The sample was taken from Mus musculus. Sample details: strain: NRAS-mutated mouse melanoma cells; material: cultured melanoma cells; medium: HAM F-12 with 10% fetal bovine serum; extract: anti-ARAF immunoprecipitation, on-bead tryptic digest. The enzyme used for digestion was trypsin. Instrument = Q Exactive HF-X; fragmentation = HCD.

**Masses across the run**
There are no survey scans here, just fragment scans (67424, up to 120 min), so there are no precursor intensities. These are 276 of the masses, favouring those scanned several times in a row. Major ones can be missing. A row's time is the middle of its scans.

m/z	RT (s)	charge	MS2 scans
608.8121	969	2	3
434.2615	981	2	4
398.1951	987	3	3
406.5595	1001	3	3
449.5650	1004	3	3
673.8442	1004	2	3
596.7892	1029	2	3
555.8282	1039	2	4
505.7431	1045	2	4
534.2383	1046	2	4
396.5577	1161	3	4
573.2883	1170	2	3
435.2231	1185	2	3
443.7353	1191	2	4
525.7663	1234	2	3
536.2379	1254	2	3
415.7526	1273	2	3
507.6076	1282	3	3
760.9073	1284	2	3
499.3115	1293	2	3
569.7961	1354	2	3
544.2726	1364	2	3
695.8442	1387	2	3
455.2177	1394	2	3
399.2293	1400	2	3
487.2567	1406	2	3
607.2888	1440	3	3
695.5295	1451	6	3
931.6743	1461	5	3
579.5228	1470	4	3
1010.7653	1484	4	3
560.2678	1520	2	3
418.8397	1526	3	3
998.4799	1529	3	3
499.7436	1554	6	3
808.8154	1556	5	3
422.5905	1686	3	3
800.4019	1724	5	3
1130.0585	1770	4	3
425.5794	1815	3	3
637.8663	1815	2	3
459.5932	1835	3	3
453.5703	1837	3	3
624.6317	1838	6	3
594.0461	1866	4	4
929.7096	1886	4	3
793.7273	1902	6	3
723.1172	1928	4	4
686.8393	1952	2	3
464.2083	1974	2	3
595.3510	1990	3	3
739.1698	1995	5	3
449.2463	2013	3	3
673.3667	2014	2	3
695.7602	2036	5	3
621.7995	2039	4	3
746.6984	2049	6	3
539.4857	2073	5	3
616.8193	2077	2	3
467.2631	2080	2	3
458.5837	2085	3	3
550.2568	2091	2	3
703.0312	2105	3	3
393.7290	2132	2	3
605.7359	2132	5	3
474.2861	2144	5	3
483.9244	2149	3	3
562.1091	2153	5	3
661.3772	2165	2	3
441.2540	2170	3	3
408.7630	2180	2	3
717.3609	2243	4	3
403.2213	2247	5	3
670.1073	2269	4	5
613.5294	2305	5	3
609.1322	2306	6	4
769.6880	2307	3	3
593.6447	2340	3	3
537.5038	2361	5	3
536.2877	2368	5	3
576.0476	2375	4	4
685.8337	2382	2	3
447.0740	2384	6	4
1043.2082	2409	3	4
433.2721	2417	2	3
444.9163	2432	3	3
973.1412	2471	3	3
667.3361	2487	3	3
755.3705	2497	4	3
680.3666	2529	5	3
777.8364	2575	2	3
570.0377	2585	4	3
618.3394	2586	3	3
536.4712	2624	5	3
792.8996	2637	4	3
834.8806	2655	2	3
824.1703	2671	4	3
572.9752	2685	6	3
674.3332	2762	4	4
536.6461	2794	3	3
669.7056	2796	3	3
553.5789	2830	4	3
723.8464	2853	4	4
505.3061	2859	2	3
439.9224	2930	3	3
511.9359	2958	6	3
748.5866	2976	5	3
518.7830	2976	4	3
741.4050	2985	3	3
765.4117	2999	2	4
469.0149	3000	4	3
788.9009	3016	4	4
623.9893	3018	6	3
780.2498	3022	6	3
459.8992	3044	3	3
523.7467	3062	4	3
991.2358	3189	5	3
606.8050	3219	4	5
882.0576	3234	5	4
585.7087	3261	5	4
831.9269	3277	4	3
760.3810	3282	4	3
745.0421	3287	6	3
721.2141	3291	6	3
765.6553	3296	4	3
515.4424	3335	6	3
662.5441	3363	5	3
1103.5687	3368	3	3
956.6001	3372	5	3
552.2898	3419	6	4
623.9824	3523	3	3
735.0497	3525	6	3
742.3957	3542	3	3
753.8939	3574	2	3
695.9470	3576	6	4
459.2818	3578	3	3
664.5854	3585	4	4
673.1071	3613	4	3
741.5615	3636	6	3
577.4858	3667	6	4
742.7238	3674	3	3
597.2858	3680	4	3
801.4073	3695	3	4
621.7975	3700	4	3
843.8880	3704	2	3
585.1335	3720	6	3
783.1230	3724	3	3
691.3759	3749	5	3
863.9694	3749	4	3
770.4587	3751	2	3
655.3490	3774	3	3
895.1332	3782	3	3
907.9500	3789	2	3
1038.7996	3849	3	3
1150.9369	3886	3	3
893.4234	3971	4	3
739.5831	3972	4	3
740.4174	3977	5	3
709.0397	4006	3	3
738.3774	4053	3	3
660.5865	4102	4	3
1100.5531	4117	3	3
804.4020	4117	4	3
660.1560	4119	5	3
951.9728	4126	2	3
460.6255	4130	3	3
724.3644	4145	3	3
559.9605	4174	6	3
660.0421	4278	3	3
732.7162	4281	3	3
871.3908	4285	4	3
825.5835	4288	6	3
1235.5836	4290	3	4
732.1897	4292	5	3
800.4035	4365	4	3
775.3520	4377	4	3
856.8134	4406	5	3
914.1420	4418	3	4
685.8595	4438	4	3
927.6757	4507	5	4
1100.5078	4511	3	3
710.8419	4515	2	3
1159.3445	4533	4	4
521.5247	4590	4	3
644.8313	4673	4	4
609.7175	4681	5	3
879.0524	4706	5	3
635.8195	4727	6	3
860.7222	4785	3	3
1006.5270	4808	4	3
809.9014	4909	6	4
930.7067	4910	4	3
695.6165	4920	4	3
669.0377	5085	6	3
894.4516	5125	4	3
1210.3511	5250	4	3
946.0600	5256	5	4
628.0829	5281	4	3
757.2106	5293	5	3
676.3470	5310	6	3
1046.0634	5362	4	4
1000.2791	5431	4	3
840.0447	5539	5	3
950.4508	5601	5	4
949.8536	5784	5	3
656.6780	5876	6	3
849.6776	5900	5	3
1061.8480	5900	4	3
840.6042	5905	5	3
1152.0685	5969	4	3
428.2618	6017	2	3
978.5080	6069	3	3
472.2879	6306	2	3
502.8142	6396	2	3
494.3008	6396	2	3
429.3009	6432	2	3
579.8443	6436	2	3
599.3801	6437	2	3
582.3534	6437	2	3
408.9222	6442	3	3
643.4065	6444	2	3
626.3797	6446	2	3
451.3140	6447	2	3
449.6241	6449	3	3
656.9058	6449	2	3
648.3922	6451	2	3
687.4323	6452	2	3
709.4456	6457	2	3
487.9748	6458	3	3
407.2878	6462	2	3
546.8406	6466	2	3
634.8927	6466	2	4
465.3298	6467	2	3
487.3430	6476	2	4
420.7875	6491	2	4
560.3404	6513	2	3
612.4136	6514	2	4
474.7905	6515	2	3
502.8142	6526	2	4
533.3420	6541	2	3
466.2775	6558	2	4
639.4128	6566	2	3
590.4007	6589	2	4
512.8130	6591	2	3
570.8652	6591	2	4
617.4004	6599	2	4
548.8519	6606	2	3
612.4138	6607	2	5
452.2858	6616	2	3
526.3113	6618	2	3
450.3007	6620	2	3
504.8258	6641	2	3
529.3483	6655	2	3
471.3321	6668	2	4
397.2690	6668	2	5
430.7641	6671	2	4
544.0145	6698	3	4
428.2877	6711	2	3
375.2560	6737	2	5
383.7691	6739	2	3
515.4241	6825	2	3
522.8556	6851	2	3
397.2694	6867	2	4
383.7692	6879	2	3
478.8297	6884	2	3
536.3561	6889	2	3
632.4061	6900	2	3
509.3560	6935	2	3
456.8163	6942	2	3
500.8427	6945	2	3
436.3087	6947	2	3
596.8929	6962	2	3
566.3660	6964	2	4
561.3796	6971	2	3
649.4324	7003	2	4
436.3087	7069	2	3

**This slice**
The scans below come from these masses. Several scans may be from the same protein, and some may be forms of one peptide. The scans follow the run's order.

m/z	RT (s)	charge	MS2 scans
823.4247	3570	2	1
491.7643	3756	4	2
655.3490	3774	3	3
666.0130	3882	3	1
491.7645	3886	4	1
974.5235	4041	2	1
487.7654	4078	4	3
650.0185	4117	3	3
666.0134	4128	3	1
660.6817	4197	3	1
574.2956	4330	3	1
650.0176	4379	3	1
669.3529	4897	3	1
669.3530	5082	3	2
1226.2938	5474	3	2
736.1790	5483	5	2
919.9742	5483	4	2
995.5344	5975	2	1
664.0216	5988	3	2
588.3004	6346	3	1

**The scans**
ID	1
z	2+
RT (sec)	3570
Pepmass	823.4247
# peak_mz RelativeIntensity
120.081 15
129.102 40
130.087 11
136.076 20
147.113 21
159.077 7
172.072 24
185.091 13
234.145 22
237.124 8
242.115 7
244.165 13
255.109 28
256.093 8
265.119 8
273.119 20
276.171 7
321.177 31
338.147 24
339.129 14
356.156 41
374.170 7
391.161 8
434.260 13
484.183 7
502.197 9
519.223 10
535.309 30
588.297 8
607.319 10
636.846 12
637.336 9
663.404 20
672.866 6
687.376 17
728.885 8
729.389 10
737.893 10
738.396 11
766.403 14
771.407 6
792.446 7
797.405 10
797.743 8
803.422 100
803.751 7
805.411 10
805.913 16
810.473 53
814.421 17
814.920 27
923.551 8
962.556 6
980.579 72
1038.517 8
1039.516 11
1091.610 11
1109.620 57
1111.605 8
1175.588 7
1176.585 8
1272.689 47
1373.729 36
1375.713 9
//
Labelled peaks: 147.113 -> y1 +K; 234.145 -> y2 +S; 321.177 -> y3 +S; 434.260 -> y4 +L; 535.309 -> y5 +T; 663.404 -> y6 +K; 810.473 -> y7 +F; 923.551 -> y8 +I; 980.579 -> y9 +G; 1109.620 -> y10 +E; 1272.689 -> y11 +Y; 636.846 -> y11++; 1373.729 -> y12 +T; 687.376 -> y12++; 737.893 -> y13++ +T; 766.403 -> y14++ +G; 172.072 -> b2 +NG; 273.119 -> b3 +T; 374.170 -> b4 +T; 129.102 -> y1-H2O; 130.087 -> y1-NH3; 1091.610 -> y10-H2O; 728.885 -> y13-H2O++; 255.109 -> b3-H2O; 256.093 -> b3-NH3; 356.156 -> b4-H2O; 519.223 -> b5-H2O; 814.421 -> parent-H2O++; 814.920 -> parent-NH3++; 159.077 -> GT internal; 237.124 -> TY-CO internal; 265.119 -> TY internal; 276.171 -> FK internal; 120.081 -> imm F; 136.076 -> imm Y; 729.389 -> y13-H2O++ M+1; 738.396 -> y13++ M+1
First choice: NGTTYEGIFKTLSSK [firm]
Protein: Ataxin-2-like protein (Atxn2l, Q7TQH0)

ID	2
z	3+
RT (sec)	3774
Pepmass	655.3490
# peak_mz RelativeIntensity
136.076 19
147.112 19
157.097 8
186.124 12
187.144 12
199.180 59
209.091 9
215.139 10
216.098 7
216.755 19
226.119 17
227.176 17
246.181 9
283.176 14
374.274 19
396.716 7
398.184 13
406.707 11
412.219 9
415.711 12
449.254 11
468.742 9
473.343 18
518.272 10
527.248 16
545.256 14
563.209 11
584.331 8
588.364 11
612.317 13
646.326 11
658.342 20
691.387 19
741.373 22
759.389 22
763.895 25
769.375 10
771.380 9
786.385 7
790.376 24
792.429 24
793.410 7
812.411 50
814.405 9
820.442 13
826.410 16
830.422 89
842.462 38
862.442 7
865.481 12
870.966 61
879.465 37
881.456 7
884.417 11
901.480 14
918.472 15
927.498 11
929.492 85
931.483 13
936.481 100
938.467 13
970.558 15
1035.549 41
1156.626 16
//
Labelled peaks: 147.112 -> y1 +K; 246.181 -> y2 +V; 374.274 -> y3 +K; 473.343 -> y4 +V; 588.364 -> y5 +D; 691.387 -> y6 +C; 792.429 -> y7 +T; 396.716 -> y7++; 879.465 -> y8 +S; 936.481 -> y9 +G; 468.742 -> y9++; 1035.549 -> y10 +V; 518.272 -> y10++; 398.184 -> b3 +M[Oxidation]LH; 545.256 -> b4 +F; 658.342 -> b5 +L; 759.389 -> b6 +T; 830.422 -> b7 +A; 415.711 -> b7++; 929.492 -> b8 +V; 862.442 -> y8-NH3; 918.472 -> y9-H2O; 527.248 -> b4-H2O; 741.373 -> b6-H2O; 812.411 -> b7-H2O; 406.707 -> b7-H2O++; 157.097 -> VG internal; 187.144 -> LT-CO internal; 215.139 -> LT internal
First choice: M[Oxidation]LHFLTAVVGSTCDVKVK [firm]
Protein: Ataxin-2-like protein (Atxn2l, Q7TQH0)

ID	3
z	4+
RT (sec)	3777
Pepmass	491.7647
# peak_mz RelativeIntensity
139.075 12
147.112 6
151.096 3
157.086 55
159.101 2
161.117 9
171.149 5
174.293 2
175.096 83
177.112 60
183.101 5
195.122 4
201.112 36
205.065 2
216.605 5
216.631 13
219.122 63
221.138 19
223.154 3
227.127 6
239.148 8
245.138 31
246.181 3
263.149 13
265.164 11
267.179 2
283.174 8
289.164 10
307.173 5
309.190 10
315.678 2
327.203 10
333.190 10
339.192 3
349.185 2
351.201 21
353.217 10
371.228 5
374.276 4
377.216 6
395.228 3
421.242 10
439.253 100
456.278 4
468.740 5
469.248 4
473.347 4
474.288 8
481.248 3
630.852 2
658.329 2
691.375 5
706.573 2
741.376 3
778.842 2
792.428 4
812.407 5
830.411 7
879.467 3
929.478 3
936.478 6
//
The same neutral mass as scan 2, in a different charge state and at about the same time. The peaks in common include scan 2's y2, y3, y4, y6, y7, y8, y9 and y9++.
Labelled peaks: 147.112 -> y1 +K; 246.181 -> y2 +V; 374.276 -> y3 +K; 473.347 -> y4 +V; 691.375 -> y6 +CD; 792.428 -> y7 +T; 879.467 -> y8 +S; 936.478 -> y9 +G; 468.740 -> y9++; 658.329 -> b5; 830.411 -> b7 +TA; 929.478 -> b8 +V; 741.376 -> b6-H2O; 812.407 -> b7-H2O
First choice: M[Oxidation]LHFLTAVVGSTCDVKVK [good]
Protein: Ataxin-2-like protein (Atxn2l, Q7TQH0)

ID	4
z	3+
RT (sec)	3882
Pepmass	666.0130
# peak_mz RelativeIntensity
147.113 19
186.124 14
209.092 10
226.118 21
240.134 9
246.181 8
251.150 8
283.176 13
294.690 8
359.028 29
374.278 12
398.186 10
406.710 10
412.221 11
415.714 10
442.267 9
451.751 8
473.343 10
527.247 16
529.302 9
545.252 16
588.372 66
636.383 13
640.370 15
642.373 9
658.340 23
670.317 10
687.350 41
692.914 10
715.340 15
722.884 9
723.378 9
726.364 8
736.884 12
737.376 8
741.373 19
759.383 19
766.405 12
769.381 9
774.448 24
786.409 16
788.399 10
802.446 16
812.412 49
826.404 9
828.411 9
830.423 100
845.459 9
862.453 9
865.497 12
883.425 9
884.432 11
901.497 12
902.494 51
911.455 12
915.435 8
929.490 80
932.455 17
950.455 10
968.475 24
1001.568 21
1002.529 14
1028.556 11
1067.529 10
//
Compared with scan 3, the neutral mass is about 31.99 Da heavier. The peaks in common include scan 3's b5, b7, b8, y1, y2, y3 and y4. Moved by the same mass: scan 3's y6 to 723.378, y8 to 911.455, y9 to 968.475.
Labelled peaks: 147.113 -> y1 +K; 246.181 -> y2 +V; 374.278 -> y3 +K; 473.343 -> y4 +V; 588.372 -> y5 +D; 294.690 -> y5++; 723.378 -> y6 +C[Dioxidation]; 911.455 -> y8 +ST; 968.475 -> y9 +G; 1067.529 -> y10 +V; 398.186 -> b3 +M[Oxidation]LH; 545.252 -> b4 +F; 658.340 -> b5 +L; 759.383 -> b6 +T; 830.423 -> b7 +A; 415.714 -> b7++; 929.490 -> b8 +V; 1028.556 -> b9 +V; 950.455 -> y9-H2O; 527.247 -> b4-H2O; 741.373 -> b6-H2O; 812.412 -> b7-H2O; 406.710 -> b7-H2O++; 865.497 -> b8-CH4SO; 901.497 -> a8; 251.150 -> LH internal; 442.267 -> DVKV internal
First choice: M[Oxidation]LHFLTAVVGSTC[Dioxidation]DVKVK [good]
Protein: Ataxin-2-like protein (Atxn2l, Q7TQH0)

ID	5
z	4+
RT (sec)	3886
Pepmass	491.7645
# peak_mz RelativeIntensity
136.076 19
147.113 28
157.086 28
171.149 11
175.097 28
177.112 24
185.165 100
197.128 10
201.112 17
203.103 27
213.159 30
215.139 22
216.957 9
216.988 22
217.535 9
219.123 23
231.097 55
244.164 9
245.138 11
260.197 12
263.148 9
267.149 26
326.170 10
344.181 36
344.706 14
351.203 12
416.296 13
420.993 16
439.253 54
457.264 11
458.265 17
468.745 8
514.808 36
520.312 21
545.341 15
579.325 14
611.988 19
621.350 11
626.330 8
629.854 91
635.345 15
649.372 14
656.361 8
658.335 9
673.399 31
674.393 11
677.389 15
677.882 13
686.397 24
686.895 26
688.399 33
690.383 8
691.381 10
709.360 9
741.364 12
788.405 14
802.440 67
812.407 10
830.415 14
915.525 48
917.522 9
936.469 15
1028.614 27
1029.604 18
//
The same precursor as scan 3, but 2 min later. The peaks in common include that scan's b5, b7, y1, y6, y9 and y9++.
Labelled peaks: 147.113 -> y1 +K; 691.381 -> y6; 936.469 -> y9 +GST; 468.745 -> y9++; 658.335 -> b5; 830.415 -> b7 +TA; 197.128 -> b2-CH4SO; 741.364 -> b6-H2O; 812.407 -> b7-H2O
First choice: M[Oxidation]LHFLTAVVGSTCDVKVK [good]
Protein: Ataxin-2-like protein (Atxn2l, Q7TQH0)
Likely also present: VLTELLEQERLK [z=3] - 213.159 -> b2; 260.197 -> y2; 416.296 -> y3; 545.341 -> y4; 673.399 -> y5; 802.440 -> y6; 915.525 -> y7; 1028.614 -> y8

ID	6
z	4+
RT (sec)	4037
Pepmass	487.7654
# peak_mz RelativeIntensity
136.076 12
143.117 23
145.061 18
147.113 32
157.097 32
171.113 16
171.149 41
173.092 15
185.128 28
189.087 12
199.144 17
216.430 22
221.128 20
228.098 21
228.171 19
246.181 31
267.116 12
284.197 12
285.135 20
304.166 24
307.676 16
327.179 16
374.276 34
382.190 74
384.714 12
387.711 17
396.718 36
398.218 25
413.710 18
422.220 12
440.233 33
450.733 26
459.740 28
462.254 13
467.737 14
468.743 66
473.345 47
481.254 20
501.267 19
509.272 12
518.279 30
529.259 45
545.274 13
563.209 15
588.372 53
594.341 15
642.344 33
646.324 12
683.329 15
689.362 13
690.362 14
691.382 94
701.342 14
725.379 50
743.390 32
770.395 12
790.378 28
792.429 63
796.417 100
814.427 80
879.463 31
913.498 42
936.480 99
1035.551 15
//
Compared with scan 2, the neutral mass is about 15.99 Da lighter. Recurring here: scan 2's y6, y7, y7++, y8, y9, y9++, y10 and y10++. Shifted by that mass: that scan's b3 to 382.190, b4 to 529.259, b5 to 642.344, b6 to 743.390, b7 to 814.427.
Labelled peaks: 147.113 -> y1 +K; 246.181 -> y2 +V; 374.276 -> y3 +K; 473.345 -> y4 +V; 588.372 -> y5 +D; 691.382 -> y6 +C; 792.429 -> y7 +T; 396.718 -> y7++; 879.463 -> y8 +S; 440.233 -> y8++; 936.480 -> y9 +G; 468.743 -> y9++; 1035.551 -> y10 +V; 518.279 -> y10++; 382.190 -> b3 +MLH; 529.259 -> b4 +F; 642.344 -> b5 +L; 743.390 -> b6 +T; 814.427 -> b7 +A; 913.498 -> b8 +V; 228.171 -> y2-H2O; 387.711 -> y7-H2O++; 459.740 -> y9-H2O++; 509.272 -> y10-H2O++; 725.379 -> b6-H2O; 796.417 -> b7-H2O; 501.267 -> a4; 143.117 -> AV-CO internal; 145.061 -> GS internal; 157.097 -> VG internal; 171.113 -> AV internal; 171.149 -> VV-CO internal; 173.092 -> TA internal; 189.087 -> ST internal; 199.144 -> VV internal; 285.135 -> HF internal; 398.218 -> LHF internal
First choice: MLHFLTAVVGSTCDVKVK [firm]
Protein: Ataxin-2-like protein (Atxn2l, Q7TQH0)

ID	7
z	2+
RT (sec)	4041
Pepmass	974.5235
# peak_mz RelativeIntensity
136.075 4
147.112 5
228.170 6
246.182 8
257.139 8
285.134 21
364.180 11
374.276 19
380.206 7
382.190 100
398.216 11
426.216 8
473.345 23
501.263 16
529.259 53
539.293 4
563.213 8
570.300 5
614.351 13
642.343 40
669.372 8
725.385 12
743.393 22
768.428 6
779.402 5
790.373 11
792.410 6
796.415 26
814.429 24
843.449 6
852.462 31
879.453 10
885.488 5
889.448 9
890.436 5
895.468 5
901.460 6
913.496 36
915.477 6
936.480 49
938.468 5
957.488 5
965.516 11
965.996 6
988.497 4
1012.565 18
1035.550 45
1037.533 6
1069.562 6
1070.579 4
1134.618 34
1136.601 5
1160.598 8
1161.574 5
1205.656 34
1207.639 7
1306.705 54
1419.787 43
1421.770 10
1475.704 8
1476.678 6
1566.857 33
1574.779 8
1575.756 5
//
Same neutral mass as scan 6, at another charge and at about the same time. The peaks in common include that scan's b8, y1, y2, y3, y4, y8, y9 and y10.
Labelled peaks: 147.112 -> y1 +K; 246.182 -> y2 +V; 374.276 -> y3 +K; 473.345 -> y4 +V; 879.453 -> y8; 936.480 -> y9 +G; 1035.550 -> y10 +V; 1134.618 -> y11 +V; 1205.656 -> y12 +A; 1306.705 -> y13 +T; 1419.787 -> y14 +L; 1566.857 -> y15 +F; 852.462 -> y16++ +H; 382.190 -> b3 +MLH; 529.259 -> b4 +F; 642.343 -> b5 +L; 743.393 -> b6 +T; 814.429 -> b7 +A; 913.496 -> b8 +V; 1012.565 -> b9 +V; 1475.704 -> b14; 1574.779 -> b15 +V; 228.170 -> y2-H2O; 843.449 -> y16-H2O++; 364.180 -> b3-H2O; 725.385 -> b6-H2O; 796.415 -> b7-H2O; 501.263 -> a4; 614.351 -> a5; 965.516 -> parent-H2O++; 257.139 -> HF-CO internal; 285.134 -> HF internal; 398.216 -> LHF internal
First choice: MLHFLTAVVGSTCDVKVK [firm]
Protein: Ataxin-2-like protein (Atxn2l, Q7TQH0)

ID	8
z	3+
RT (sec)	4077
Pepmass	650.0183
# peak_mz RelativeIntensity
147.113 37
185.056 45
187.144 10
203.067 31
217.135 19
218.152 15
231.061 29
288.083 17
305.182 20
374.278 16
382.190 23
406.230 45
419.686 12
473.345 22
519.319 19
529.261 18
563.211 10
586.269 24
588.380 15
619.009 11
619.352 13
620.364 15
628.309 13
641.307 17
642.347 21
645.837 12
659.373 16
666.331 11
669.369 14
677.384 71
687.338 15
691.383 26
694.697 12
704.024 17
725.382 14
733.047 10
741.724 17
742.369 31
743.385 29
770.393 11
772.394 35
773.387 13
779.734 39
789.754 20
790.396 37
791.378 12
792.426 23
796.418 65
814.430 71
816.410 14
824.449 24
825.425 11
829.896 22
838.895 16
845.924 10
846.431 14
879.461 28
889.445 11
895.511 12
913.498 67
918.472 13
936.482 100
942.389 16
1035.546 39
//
The same neutral mass as scan 6, at another charge. The peaks in common include that scan's y3, y4, y5, y6, y7, y8, y9 and y10.
Labelled peaks: 147.113 -> y1 +K; 374.278 -> y3 +KV; 473.345 -> y4 +V; 588.380 -> y5 +D; 691.383 -> y6 +C; 792.426 -> y7 +T; 879.461 -> y8 +S; 936.482 -> y9 +G; 1035.546 -> y10 +V; 382.190 -> b3 +MLH; 529.261 -> b4 +F; 642.347 -> b5 +L; 743.385 -> b6 +T; 814.430 -> b7 +A; 913.498 -> b8 +V; 918.472 -> y9-H2O; 725.382 -> b6-H2O; 796.418 -> b7-H2O; 217.135 -> a2
First choice: MLHFLTAVVGSTCDVKVK [firm]
Protein: Ataxin-2-like protein (Atxn2l, Q7TQH0)

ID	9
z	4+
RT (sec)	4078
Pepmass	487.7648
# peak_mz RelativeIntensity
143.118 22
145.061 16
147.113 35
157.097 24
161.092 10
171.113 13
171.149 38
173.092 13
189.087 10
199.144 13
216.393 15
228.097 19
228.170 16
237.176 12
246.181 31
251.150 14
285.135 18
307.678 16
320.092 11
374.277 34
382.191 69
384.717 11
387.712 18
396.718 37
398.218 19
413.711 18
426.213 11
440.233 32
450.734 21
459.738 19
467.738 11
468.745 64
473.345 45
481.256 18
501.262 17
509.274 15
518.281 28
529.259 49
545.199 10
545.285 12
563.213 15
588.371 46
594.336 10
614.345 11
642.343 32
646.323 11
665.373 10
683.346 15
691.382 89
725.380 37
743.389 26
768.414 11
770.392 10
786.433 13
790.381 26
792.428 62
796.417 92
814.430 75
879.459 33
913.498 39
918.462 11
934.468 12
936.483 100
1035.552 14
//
Same neutral mass as scan 7, in a different charge state. Recurring here: that scan's b8, y1, y2, y3, y4, y8, y9 and y10.
Labelled peaks: 147.113 -> y1 +K; 246.181 -> y2 +V; 374.277 -> y3 +K; 473.345 -> y4 +V; 237.176 -> y4++; 588.371 -> y5 +D; 691.382 -> y6 +C; 792.428 -> y7 +T; 396.718 -> y7++; 879.459 -> y8 +S; 440.233 -> y8++; 936.483 -> y9 +G; 468.745 -> y9++; 1035.552 -> y10 +V; 518.281 -> y10++; 382.191 -> b3 +MLH; 529.259 -> b4 +F; 642.343 -> b5 +L; 743.389 -> b6 +T; 814.430 -> b7 +A; 913.498 -> b8 +V; 228.170 -> y2-H2O; 387.712 -> y7-H2O++; 459.738 -> y9-H2O++; 509.274 -> y10-H2O++; 725.380 -> b6-H2O; 796.417 -> b7-H2O; 501.262 -> a4; 614.345 -> a5; 786.433 -> a7; 143.118 -> AV-CO internal; 145.061 -> GS internal; 157.097 -> VG internal; 161.092 -> ST-CO internal; 171.113 -> AV internal; 171.149 -> VV-CO internal; 173.092 -> TA internal; 189.087 -> ST internal; 199.144 -> VV internal; 251.150 -> LH internal; 285.135 -> HF internal; 320.092 -> TCD internal; 398.218 -> LHF internal
First choice: MLHFLTAVVGSTCDVKVK [firm]
Protein: Ataxin-2-like protein (Atxn2l, Q7TQH0)

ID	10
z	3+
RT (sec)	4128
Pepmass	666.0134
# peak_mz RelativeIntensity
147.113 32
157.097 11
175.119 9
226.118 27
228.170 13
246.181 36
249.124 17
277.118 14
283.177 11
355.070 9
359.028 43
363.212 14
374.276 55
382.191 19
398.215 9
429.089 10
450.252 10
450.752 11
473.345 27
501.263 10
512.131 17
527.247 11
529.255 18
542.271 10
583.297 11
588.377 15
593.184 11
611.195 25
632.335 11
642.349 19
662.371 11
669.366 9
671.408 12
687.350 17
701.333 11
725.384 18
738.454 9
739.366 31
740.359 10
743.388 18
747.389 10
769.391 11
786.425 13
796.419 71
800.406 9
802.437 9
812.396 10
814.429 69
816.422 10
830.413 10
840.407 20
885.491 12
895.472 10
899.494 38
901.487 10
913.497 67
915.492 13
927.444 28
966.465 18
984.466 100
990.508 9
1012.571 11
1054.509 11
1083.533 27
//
Relative to scan 8, this peptide measures about 47.99 Da heavier. The peaks in common include scan 8's b5, b6, b7, b8, y1, y3, y4 and y5. Shifted by that mass: that scan's y6 to 739.366, y7 to 840.407, y8 to 927.444, y9 to 984.466, y10 to 1083.533.
Labelled peaks: 147.113 -> y1 +K; 246.181 -> y2 +V; 374.276 -> y3 +K; 473.345 -> y4 +V; 588.377 -> y5 +D; 739.366 -> y6 +C[Trioxidation]; 840.407 -> y7 +T; 927.444 -> y8 +S; 984.466 -> y9 +G; 1083.533 -> y10 +V; 542.271 -> y10++; 382.191 -> b3 +MLH; 529.255 -> b4 +F; 642.349 -> b5 +L; 743.388 -> b6 +T; 814.429 -> b7 +A; 913.497 -> b8 +V; 1012.571 -> b9 +V; 228.170 -> y2-H2O; 966.465 -> y9-H2O; 583.297 -> y11-NH3++; 725.384 -> b6-H2O; 796.419 -> b7-H2O; 501.263 -> a4; 157.097 -> VG internal
First choice: MLHFLTAVVGSTC[Trioxidation]DVKVK [good]
Protein: Ataxin-2-like protein (Atxn2l, Q7TQH0)

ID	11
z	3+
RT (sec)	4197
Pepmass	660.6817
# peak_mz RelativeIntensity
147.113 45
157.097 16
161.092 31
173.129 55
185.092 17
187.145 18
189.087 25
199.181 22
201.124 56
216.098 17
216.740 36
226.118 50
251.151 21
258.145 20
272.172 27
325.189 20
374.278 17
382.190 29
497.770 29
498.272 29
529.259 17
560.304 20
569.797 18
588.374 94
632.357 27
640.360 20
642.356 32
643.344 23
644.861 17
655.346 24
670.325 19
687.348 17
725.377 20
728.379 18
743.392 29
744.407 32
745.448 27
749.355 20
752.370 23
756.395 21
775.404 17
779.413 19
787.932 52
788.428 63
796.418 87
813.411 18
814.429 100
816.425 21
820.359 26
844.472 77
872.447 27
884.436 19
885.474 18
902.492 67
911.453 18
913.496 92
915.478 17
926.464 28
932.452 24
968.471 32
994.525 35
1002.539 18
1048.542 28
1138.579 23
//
Against scan 4, the neutral mass is about 15.99 Da lighter. The peaks in common include scan 4's y1, y3, y5, y8 and y9. Shifted by that mass: that scan's b3 to 382.190, b4 to 529.259, b6 to 743.392, b7 to 814.429, b8 to 913.496.
Labelled peaks: 147.113 -> y1 +K; 374.278 -> y3 +KV; 588.374 -> y5 +DV; 911.453 -> y8 +STC[Dioxidation]; 968.471 -> y9 +G; 382.190 -> b3 +MLH; 529.259 -> b4 +F; 743.392 -> b6 +LT; 814.429 -> b7 +A; 913.496 -> b8 +V; 725.377 -> b6-H2O; 796.418 -> b7-H2O
First choice: MLHFLTAVVGSTC[Dioxidation]DVKVK [good]
Protein: Ataxin-2-like protein (Atxn2l, Q7TQH0)

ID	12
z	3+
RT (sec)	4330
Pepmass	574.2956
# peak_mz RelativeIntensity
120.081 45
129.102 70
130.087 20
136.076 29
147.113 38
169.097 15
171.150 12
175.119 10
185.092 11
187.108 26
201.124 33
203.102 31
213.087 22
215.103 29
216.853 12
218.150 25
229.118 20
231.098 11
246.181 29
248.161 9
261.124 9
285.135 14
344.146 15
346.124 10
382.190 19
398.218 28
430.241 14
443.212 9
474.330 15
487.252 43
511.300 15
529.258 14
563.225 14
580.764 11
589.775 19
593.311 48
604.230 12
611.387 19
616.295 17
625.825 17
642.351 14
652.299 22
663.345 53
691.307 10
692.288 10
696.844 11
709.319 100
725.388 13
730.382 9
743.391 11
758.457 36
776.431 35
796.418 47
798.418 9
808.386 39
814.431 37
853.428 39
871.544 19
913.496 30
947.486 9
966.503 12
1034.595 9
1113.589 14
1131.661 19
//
Relative to scan 9, the neutral mass is about 227.17 Da lighter. The peaks in common include that scan's b3, b4, b6, b7, b8, y1 and y2. Moved by the same mass: that scan's y8 to 652.299 (y6 here), y9 to 709.319 (y7 here), y10 to 808.386 (y8 here).
Labelled peaks: 147.113 -> y1 +K; 246.181 -> y2 +V; 652.299 -> y6; 709.319 -> y7 +G; 808.386 -> y8 +V; 382.190 -> b3 +MLH; 529.258 -> b4 +F; 743.391 -> b6 +LT; 814.431 -> b7 +A; 913.496 -> b8 +V; 129.102 -> y1-H2O; 130.087 -> y1-NH3; 691.307 -> y7-H2O; 692.288 -> y7-NH3; 725.388 -> b6-H2O; 796.418 -> b7-H2O; 398.218 -> LHF internal; 511.300 -> LHFL internal; 120.081 -> imm F
First choice: MLHFLTAVVGSTCDVK [firm]
Protein: Ataxin-2-like protein (Atxn2l, Q7TQH0)

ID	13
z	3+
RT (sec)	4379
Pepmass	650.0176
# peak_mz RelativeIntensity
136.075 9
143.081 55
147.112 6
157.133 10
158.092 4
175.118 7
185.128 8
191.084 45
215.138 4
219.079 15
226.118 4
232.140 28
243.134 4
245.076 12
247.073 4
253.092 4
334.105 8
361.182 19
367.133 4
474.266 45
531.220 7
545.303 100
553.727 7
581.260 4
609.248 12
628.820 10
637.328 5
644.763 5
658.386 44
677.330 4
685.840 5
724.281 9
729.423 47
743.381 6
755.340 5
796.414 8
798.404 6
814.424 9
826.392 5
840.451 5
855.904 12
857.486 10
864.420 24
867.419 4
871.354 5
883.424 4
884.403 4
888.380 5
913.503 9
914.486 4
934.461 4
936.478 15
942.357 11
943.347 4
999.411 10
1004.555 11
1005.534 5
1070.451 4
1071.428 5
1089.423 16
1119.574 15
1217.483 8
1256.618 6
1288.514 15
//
The same neutral mass as scan 9, at another charge, but 5 min later. Shared peaks include scan 9's b6, b7, y1 and y9.
Labelled peaks: 147.112 -> y1 +K; 936.478 -> y9; 743.381 -> b6; 814.424 -> b7 +A; 796.414 -> b7-H2O
First choice: MLHFLTAVVGSTCDVKVK [good]
Protein: Ataxin-2-like protein (Atxn2l, Q7TQH0)

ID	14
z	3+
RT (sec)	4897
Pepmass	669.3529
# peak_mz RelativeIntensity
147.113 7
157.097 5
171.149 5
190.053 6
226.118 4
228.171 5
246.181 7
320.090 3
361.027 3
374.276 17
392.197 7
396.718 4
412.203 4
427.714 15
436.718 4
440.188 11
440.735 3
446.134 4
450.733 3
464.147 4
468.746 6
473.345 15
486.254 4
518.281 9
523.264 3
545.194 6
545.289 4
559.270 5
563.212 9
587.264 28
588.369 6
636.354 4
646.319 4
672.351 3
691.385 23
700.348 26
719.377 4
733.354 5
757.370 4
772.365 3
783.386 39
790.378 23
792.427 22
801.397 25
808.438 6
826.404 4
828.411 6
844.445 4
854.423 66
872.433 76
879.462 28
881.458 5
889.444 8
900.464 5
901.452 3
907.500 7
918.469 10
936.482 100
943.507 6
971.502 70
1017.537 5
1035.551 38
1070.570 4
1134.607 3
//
Compared with scan 3, this peptide measures about 42.01 Da heavier. The peaks in common include scan 3's y2, y3, y4, y6, y7, y8, y9 and y9++. Moved by the same mass: scan 3's b5 to 700.348, b7 to 872.433, b8 to 971.502.
Labelled peaks: 147.113 -> y1 +K; 246.181 -> y2 +V; 374.276 -> y3 +K; 473.345 -> y4 +V; 588.369 -> y5 +D; 691.385 -> y6 +C; 792.427 -> y7 +T; 396.718 -> y7++; 879.462 -> y8 +S; 936.482 -> y9 +G; 468.746 -> y9++; 1035.551 -> y10 +V; 518.281 -> y10++; 190.053 -> b1 +[Acetyl]-M[Oxidation]; 587.264 -> b4 +LHF; 700.348 -> b5 +L; 801.397 -> b6 +T; 872.433 -> b7 +A; 436.718 -> b7++; 971.502 -> b8 +V; 486.254 -> b8++; 1070.570 -> b9 +V; 228.171 -> y2-H2O; 918.469 -> y9-H2O; 1017.537 -> y10-H2O; 523.264 -> b4-CH4SO; 636.354 -> b5-CH4SO; 783.386 -> b6-H2O; 392.197 -> b6-H2O++; 808.438 -> b7-CH4SO; 854.423 -> b7-H2O; 427.714 -> b7-H2O++; 907.500 -> b8-CH4SO; 412.203 -> a3; 559.270 -> a4; 672.351 -> a5; 943.507 -> a8; 157.097 -> VG internal; 320.090 -> TCD internal
First choice: [Acetyl]-M[Oxidation]LHFLTAVVGSTCDVKVK [firm]
Protein: Ataxin-2-like protein (Atxn2l, Q7TQH0)

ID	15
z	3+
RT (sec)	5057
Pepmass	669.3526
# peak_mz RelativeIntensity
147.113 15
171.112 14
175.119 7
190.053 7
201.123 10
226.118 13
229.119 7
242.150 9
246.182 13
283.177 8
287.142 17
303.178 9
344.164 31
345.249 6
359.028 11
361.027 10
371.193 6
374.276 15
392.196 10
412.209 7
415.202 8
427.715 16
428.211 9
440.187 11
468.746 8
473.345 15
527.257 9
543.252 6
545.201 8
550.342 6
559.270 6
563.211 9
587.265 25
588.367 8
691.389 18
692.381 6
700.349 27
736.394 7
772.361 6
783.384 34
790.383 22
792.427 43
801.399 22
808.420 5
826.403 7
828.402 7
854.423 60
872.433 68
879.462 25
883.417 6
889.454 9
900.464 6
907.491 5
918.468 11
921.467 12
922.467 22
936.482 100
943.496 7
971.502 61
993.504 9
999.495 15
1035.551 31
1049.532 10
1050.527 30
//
Same precursor as scan 14, but 3 min later. Recurring here: scan 14's y3, y4, y5, y7, y8, y9, y9++ and y10.
Labelled peaks: 147.113 -> y1 +K; 246.182 -> y2 +V; 374.276 -> y3 +K; 473.345 -> y4 +V; 588.367 -> y5 +D; 792.427 -> y7 +TC; 879.462 -> y8 +S; 936.482 -> y9 +G; 468.746 -> y9++; 1035.551 -> y10 +V; 190.053 -> b1 +[Acetyl]-M[Oxidation]; 587.265 -> b4 +LHF; 700.349 -> b5 +L; 801.399 -> b6 +T; 872.433 -> b7 +A; 971.502 -> b8 +V; 918.468 -> y9-H2O; 783.384 -> b6-H2O; 392.196 -> b6-H2O++; 854.423 -> b7-H2O; 427.715 -> b7-H2O++; 921.467 -> b17-H2O++; 559.270 -> a4; 171.112 -> AV internal
First choice: [Acetyl]-M[Oxidation]LHFLTAVVGSTCDVKVK [firm]
Protein: Ataxin-2-like protein (Atxn2l, Q7TQH0)

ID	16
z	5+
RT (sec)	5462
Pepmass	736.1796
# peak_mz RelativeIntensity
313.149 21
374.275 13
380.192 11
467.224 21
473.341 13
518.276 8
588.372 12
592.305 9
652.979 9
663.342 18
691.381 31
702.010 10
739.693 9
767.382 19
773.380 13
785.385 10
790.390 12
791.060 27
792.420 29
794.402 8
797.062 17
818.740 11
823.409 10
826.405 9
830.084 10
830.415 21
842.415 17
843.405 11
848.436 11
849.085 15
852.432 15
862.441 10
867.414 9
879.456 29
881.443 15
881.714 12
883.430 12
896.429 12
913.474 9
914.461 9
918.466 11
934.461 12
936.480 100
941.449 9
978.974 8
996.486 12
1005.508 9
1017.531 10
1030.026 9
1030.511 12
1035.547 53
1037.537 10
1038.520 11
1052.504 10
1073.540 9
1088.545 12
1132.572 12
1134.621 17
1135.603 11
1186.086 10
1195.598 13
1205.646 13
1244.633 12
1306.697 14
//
Compared with scan 8, the neutral mass is about 1728.83 Da heavier. Shared peaks include that scan's y3, y4, y5, y6, y7, y8, y9 and y10.
Labelled peaks: 374.275 -> y3 +KVK; 473.341 -> y4 +V; 588.372 -> y5 +D; 691.381 -> y6 +C; 792.420 -> y7 +T; 879.456 -> y8 +S; 936.480 -> y9 +G; 1035.547 -> y10 +V; 518.276 -> y10++; 1134.621 -> y11 +V; 1205.646 -> y12 +A; 1306.697 -> y13 +T; 913.474 -> y25+++; 1005.508 -> y27+++ +FE; 1038.520 -> y28+++ +V; 380.192 -> b4; 467.224 -> b5 +S; 663.342 -> b7 +PV; 996.486 -> b10 +FEG; 1186.086 -> b21++; 791.060 -> b21+++; 881.443 -> b24+++ +TAV; 914.461 -> b25+++ +V; 1030.511 -> b29+++; 862.441 -> y8-NH3; 918.466 -> y9-H2O; 1017.531 -> y10-H2O; 978.974 -> b18-NH3++; 313.149 -> PQS internal
First choice: GPPQSPVFEGVYNNSRMLHFLTAVVGSTCDVKVK [firm]
Protein: Ataxin-2-like protein (Atxn2l, Q7TQH0)

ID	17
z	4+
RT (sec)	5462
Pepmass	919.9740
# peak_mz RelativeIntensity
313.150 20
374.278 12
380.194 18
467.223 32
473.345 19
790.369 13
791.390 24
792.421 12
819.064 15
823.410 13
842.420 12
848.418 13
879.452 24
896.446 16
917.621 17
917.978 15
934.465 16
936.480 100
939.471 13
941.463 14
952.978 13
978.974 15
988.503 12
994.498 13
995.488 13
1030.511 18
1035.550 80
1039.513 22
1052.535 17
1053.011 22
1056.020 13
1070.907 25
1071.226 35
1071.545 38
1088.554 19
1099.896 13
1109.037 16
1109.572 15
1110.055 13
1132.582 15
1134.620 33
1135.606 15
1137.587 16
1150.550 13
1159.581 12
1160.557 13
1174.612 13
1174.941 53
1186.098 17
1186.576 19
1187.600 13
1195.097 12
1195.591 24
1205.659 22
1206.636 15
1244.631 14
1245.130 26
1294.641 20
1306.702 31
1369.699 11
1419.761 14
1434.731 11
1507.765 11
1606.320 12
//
Same neutral mass as scan 16, at another charge and at about the same time. The peaks in common include that scan's y4, y7, y8, y9, y10, y11, y12 and y13.
Labelled peaks: 374.278 -> y3 +KVK; 473.345 -> y4 +V; 792.421 -> y7 +TCD; 879.452 -> y8 +S; 936.480 -> y9 +G; 1035.550 -> y10 +V; 1134.620 -> y11 +V; 1205.659 -> y12 +A; 1306.702 -> y13 +T; 1419.761 -> y14 +L; 1369.699 -> y25++; 1507.765 -> y27++ +FE; 1070.907 -> y29+++ +PV; 1099.896 -> y30+++ +S; 1174.941 -> y32+++ +PQ; 380.194 -> b4; 467.223 -> b5 +S; 939.471 -> b9; 1056.020 -> b19++; 1186.098 -> b21++ +FL; 848.418 -> b23+++ +TA; 1030.511 -> b29+++; 978.974 -> b18-NH3++; 1434.731 -> b27-NH3++; 313.150 -> PQS internal
First choice: GPPQSPVFEGVYNNSRMLHFLTAVVGSTCDVKVK [firm]
Protein: Ataxin-2-like protein (Atxn2l, Q7TQH0)

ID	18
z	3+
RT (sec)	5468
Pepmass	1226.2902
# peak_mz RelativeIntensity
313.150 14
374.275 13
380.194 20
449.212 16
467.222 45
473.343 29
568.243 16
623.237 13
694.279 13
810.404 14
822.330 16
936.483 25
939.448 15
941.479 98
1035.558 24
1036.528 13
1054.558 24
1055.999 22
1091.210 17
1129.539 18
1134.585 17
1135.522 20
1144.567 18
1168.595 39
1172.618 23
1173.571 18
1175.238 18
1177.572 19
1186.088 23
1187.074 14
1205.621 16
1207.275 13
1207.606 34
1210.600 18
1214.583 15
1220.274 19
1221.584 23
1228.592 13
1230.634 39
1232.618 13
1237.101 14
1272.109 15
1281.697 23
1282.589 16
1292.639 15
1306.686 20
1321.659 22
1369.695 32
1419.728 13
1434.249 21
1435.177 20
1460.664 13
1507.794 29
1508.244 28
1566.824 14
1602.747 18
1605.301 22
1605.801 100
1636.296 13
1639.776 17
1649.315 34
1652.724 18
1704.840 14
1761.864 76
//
The same neutral mass as scan 16, in a different charge state and at about the same time. Recurring here: that scan's b4, b5, b21++, y3, y4, y9, y10 and y13.
Labelled peaks: 374.275 -> y3 +KVK; 473.343 -> y4 +V; 936.483 -> y9; 1035.558 -> y10 +V; 1306.686 -> y13 +TAV; 1566.824 -> y15 +FL; 1369.695 -> y25++; 1434.249 -> y26++ +E; 1507.794 -> y27++ +F; 1605.801 -> y29++ +PV; 1649.315 -> y30++ +S; 1761.864 -> y32++ +PQ; 1207.275 -> y33+++ +P; 380.194 -> b4; 467.222 -> b5 +S; 810.404 -> b8 +PVF; 939.448 -> b9 +E; 1055.999 -> b19++; 1129.539 -> b20++ +F; 1186.088 -> b21++ +L; 1272.109 -> b23++ +TA; 1321.659 -> b24++ +V; 1602.747 -> b30++; 1704.840 -> y31-NH3++; 449.212 -> b5-H2O; 1177.572 -> b21-NH3++; 1220.274 -> parent-H2O+++; 313.150 -> PQS internal; 1207.606 -> y33+++ M+1
First choice: GPPQSPVFEGVYNNSRMLHFLTAVVGSTCDVKVK [good]
Protein: Ataxin-2-like protein (Atxn2l, Q7TQH0)

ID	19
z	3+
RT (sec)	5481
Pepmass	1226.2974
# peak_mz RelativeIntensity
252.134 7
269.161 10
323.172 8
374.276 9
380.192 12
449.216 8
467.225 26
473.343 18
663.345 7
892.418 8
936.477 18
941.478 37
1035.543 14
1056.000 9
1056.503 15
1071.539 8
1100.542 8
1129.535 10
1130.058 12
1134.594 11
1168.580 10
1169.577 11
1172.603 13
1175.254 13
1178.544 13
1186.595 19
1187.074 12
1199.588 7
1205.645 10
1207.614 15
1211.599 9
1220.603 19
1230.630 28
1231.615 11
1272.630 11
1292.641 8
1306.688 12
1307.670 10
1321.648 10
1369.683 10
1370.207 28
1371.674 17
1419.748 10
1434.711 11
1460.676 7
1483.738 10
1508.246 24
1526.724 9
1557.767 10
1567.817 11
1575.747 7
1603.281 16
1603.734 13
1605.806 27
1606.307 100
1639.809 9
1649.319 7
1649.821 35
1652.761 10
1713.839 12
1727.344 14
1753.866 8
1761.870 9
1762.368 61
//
The same neutral mass as scan 17, in a different charge state and at about the same time. Recurring here: scan 17's y3, y4, y9, y10, y12, y13, y14 and y25++.
Labelled peaks: 374.276 -> y3 +KVK; 473.343 -> y4 +V; 936.477 -> y9; 1035.543 -> y10 +V; 1134.594 -> y11 +V; 1205.645 -> y12 +A; 1306.688 -> y13 +T; 1419.748 -> y14 +L; 1369.683 -> y25++; 1605.806 -> y29++; 1649.319 -> y30++ +S; 1761.870 -> y32++ +PQ; 252.134 -> b3 +GPP; 380.192 -> b4 +Q; 467.225 -> b5 +S; 663.345 -> b7 +PV; 1056.000 -> b19++; 1129.535 -> b20++ +F; 1321.648 -> b24++; 449.216 -> b5-H2O; 1434.711 -> b27-NH3++; 1220.603 -> parent-NH3+++; 1056.503 -> b19++ M+1; 1606.307 -> y29++ M+1
First choice: GPPQSPVFEGVYNNSRMLHFLTAVVGSTCDVKVK [good]
Protein: Ataxin-2-like protein (Atxn2l, Q7TQH0)

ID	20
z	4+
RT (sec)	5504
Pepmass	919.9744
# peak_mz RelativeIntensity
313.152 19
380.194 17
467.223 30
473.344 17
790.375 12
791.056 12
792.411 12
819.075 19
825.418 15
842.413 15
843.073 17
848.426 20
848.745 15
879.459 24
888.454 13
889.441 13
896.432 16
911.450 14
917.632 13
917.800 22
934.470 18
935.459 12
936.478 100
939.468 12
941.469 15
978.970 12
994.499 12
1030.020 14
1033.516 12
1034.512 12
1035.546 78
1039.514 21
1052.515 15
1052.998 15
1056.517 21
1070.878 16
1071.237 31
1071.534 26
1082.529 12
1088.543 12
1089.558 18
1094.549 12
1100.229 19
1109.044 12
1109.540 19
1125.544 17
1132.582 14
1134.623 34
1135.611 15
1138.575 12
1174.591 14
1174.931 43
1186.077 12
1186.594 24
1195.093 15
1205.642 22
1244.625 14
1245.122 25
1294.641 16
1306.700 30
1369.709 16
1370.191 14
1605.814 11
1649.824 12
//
The same precursor as scan 17. Recurring here: scan 17's y8, y9, y10, y11, y12, y13, y25++ and y32+++.
Labelled peaks: 473.344 -> y4; 879.459 -> y8; 936.478 -> y9 +G; 1035.546 -> y10 +V; 1134.623 -> y11 +V; 1205.642 -> y12 +A; 1306.700 -> y13 +T; 1369.709 -> y25++; 1605.814 -> y29++; 1070.878 -> y29+++; 1174.931 -> y32+++ +PQS; 380.194 -> b4; 467.223 -> b5 +S; 939.468 -> b9; 1186.077 -> b21++; 791.056 -> b21+++; 848.426 -> b23+++ +TA; 792.411 -> b8-H2O; 978.970 -> b18-NH3++; 313.152 -> PQS internal
First choice: GPPQSPVFEGVYNNSRMLHFLTAVVGSTCDVKVK [good]
Protein: Ataxin-2-like protein (Atxn2l, Q7TQH0)

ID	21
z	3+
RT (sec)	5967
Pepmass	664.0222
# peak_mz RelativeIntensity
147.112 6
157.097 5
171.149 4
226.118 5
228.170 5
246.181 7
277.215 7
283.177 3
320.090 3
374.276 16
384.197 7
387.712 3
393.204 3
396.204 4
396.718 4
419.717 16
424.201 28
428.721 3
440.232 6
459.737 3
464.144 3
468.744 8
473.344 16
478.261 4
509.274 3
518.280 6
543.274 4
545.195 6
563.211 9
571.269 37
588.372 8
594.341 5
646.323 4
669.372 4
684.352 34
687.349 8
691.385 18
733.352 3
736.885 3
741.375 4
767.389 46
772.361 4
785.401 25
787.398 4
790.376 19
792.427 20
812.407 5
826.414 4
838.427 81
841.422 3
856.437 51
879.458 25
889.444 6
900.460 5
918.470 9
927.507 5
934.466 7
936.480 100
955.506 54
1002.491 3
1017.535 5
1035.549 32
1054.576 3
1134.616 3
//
Against scan 15, the neutral mass is about 15.99 Da lighter. The peaks in common include that scan's y3, y4, y5, y7, y8, y9, y9++ and y10. Shifted by that mass: that scan's b4 to 571.269, b5 to 684.352, b6 to 785.401, b7 to 856.437, b8 to 955.506.
Labelled peaks: 147.112 -> y1 +K; 246.181 -> y2 +V; 374.276 -> y3 +K; 473.344 -> y4 +V; 588.372 -> y5 +D; 691.385 -> y6 +C; 792.427 -> y7 +T; 396.718 -> y7++; 879.458 -> y8 +S; 440.232 -> y8++; 936.480 -> y9 +G; 468.744 -> y9++; 1035.549 -> y10 +V; 518.280 -> y10++; 1134.616 -> y11 +V; 424.201 -> b3 +[Acetyl]-MLH; 571.269 -> b4 +F; 684.352 -> b5 +L; 785.401 -> b6 +T; 393.204 -> b6++; 856.437 -> b7 +A; 428.721 -> b7++; 955.506 -> b8 +V; 478.261 -> b8++; 1054.576 -> b9 +V; 228.170 -> y2-H2O; 387.712 -> y7-H2O++; 918.470 -> y9-H2O; 459.737 -> y9-H2O++; 1017.535 -> y10-H2O; 509.274 -> y10-H2O++; 767.389 -> b6-H2O; 384.197 -> b6-H2O++; 838.427 -> b7-H2O; 419.717 -> b7-H2O++; 396.204 -> a3; 543.274 -> a4; 927.507 -> a8; 157.097 -> VG internal; 320.090 -> TCD internal
First choice: [Acetyl]-MLHFLTAVVGSTCDVKVK [firm]
Protein: Ataxin-2-like protein (Atxn2l, Q7TQH0)

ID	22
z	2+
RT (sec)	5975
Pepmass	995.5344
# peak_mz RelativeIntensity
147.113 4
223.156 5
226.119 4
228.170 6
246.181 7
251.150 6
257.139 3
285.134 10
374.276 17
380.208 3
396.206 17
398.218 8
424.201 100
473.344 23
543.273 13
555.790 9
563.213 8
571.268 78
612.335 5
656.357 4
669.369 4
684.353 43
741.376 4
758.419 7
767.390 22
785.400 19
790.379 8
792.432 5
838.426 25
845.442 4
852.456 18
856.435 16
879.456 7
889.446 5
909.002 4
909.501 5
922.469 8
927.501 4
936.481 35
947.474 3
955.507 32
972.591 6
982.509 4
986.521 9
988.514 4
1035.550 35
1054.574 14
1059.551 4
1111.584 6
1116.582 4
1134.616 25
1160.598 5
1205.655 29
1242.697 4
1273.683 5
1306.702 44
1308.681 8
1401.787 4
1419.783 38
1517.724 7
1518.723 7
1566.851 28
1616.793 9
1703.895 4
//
The same neutral mass as scan 21, at another charge and at about the same time. Recurring here: scan 21's y2, y3, y4, y7, y8, y9, y10 and y11.
Labelled peaks: 147.113 -> y1 +K; 246.181 -> y2 +V; 374.276 -> y3 +K; 473.344 -> y4 +V; 792.432 -> y7 +TCD; 879.456 -> y8 +S; 936.481 -> y9 +G; 1035.550 -> y10 +V; 1134.616 -> y11 +V; 1205.655 -> y12 +A; 1306.702 -> y13 +T; 1419.783 -> y14 +L; 1566.851 -> y15 +F; 852.456 -> y16++ +H; 909.002 -> y17++ +L; 424.201 -> b3 +[Acetyl]-MLH; 571.268 -> b4 +F; 684.353 -> b5 +L; 785.400 -> b6 +T; 856.435 -> b7 +A; 955.507 -> b8 +V; 1054.574 -> b9 +V; 1517.724 -> b14; 922.469 -> b17++ +VKV; 228.170 -> y2-H2O; 1401.787 -> y14-H2O; 767.390 -> b6-H2O; 838.426 -> b7-H2O; 396.206 -> a3; 543.273 -> a4; 656.357 -> a5; 986.521 -> parent-H2O++; 223.156 -> LH-CO internal; 251.150 -> LH internal; 257.139 -> HF-CO internal; 285.134 -> HF internal; 398.218 -> LHF internal; 909.501 -> y17++ M+1; 1518.723 -> b14 M+1
First choice: [Acetyl]-MLHFLTAVVGSTCDVKVK [good]
Protein: Ataxin-2-like protein (Atxn2l, Q7TQH0)

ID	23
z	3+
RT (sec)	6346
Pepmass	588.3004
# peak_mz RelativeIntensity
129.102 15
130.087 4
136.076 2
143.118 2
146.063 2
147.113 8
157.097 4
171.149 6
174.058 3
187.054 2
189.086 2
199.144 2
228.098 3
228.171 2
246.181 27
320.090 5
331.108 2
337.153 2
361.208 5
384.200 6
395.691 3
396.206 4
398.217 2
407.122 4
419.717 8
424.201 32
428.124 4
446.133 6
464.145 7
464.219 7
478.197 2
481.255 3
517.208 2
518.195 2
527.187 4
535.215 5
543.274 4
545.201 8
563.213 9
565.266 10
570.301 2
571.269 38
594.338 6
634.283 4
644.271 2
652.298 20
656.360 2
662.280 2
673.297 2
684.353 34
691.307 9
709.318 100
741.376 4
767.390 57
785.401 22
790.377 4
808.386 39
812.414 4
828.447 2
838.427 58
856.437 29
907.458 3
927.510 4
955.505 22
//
Relative to scan 12, this peptide measures about 42.01 Da heavier. Recurring here: scan 12's y1, y2, y6, y7 and y8. Shifted by that mass: scan 12's b3 to 424.201, b4 to 571.269, b6 to 785.401, b7 to 856.437, b8 to 955.505.
Labelled peaks: 147.113 -> y1 +K; 246.181 -> y2 +V; 361.208 -> y3 +D; 464.219 -> y4 +C; 565.266 -> y5 +T; 652.298 -> y6 +S; 709.318 -> y7 +G; 808.386 -> y8 +V; 907.458 -> y9 +V; 174.058 -> b1 +[Acetyl]-M; 424.201 -> b3 +LH; 571.269 -> b4 +F; 684.353 -> b5 +L; 785.401 -> b6 +T; 856.437 -> b7 +A; 955.505 -> b8 +V; 129.102 -> y1-H2O; 130.087 -> y1-NH3; 228.171 -> y2-H2O; 634.283 -> y6-H2O; 691.307 -> y7-H2O; 790.377 -> y8-H2O; 395.691 -> y8-H2O++; 767.390 -> b6-H2O; 384.200 -> b6-H2O++; 838.427 -> b7-H2O; 419.717 -> b7-H2O++; 146.063 -> a1; 396.206 -> a3; 543.274 -> a4; 656.360 -> a5; 828.447 -> a7; 927.510 -> a8; 157.097 -> VG internal; 171.149 -> VV-CO internal; 189.086 -> ST internal; 199.144 -> VV internal; 320.090 -> TCD internal; 398.217 -> LHF internal; 407.122 -> STCD internal
First choice: [Acetyl]-MLHFLTAVVGSTCDVK [firm]
Protein: Ataxin-2-like protein (Atxn2l, Q7TQH0)

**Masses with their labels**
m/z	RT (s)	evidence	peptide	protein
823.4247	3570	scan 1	NGTTYEGIFKTLSSK	Atxn2l
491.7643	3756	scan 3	M[Oxidation]LHFLTAVVGSTCDVKVK	Atxn2l
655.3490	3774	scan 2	M[Oxidation]LHFLTAVVGSTCDVKVK	Atxn2l
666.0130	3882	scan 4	M[Oxidation]LHFLTAVVGSTC[Dioxidation]DVKVK	Atxn2l
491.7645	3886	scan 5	M[Oxidation]LHFLTAVVGSTCDVKVK	Atxn2l
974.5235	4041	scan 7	MLHFLTAVVGSTCDVKVK	Atxn2l
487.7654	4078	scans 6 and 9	MLHFLTAVVGSTCDVKVK	Atxn2l
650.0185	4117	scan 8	MLHFLTAVVGSTCDVKVK	Atxn2l
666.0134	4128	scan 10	MLHFLTAVVGSTC[Trioxidation]DVKVK	Atxn2l
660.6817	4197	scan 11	MLHFLTAVVGSTC[Dioxidation]DVKVK	Atxn2l
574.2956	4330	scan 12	MLHFLTAVVGSTCDVK	Atxn2l
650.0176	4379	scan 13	MLHFLTAVVGSTCDVKVK	Atxn2l
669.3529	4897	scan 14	[Acetyl]-M[Oxidation]LHFLTAVVGSTCDVKVK	Atxn2l
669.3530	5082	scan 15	[Acetyl]-M[Oxidation]LHFLTAVVGSTCDVKVK	Atxn2l
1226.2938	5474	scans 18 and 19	GPPQSPVFEGVYNNSRMLHFLTAVVGSTCDVKVK	Atxn2l
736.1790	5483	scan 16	GPPQSPVFEGVYNNSRMLHFLTAVVGSTCDVKVK	Atxn2l
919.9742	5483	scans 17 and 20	GPPQSPVFEGVYNNSRMLHFLTAVVGSTCDVKVK	Atxn2l
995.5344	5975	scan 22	[Acetyl]-MLHFLTAVVGSTCDVKVK	Atxn2l
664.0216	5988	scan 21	[Acetyl]-MLHFLTAVVGSTCDVKVK	Atxn2l
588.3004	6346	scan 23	[Acetyl]-MLHFLTAVVGSTCDVK	Atxn2l

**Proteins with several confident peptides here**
- Scans 1, 2, 3, 4, 5, 6, 7, 8, 9, 10, 11, 12, 13, 14, 15, 16, 17, 18, 19, 20, 21, 22 and 23: 4 peptides of Ataxin-2-like protein (Atxn2l, Q7TQH0). These scans cover residues 105-153 of its 1049 residues.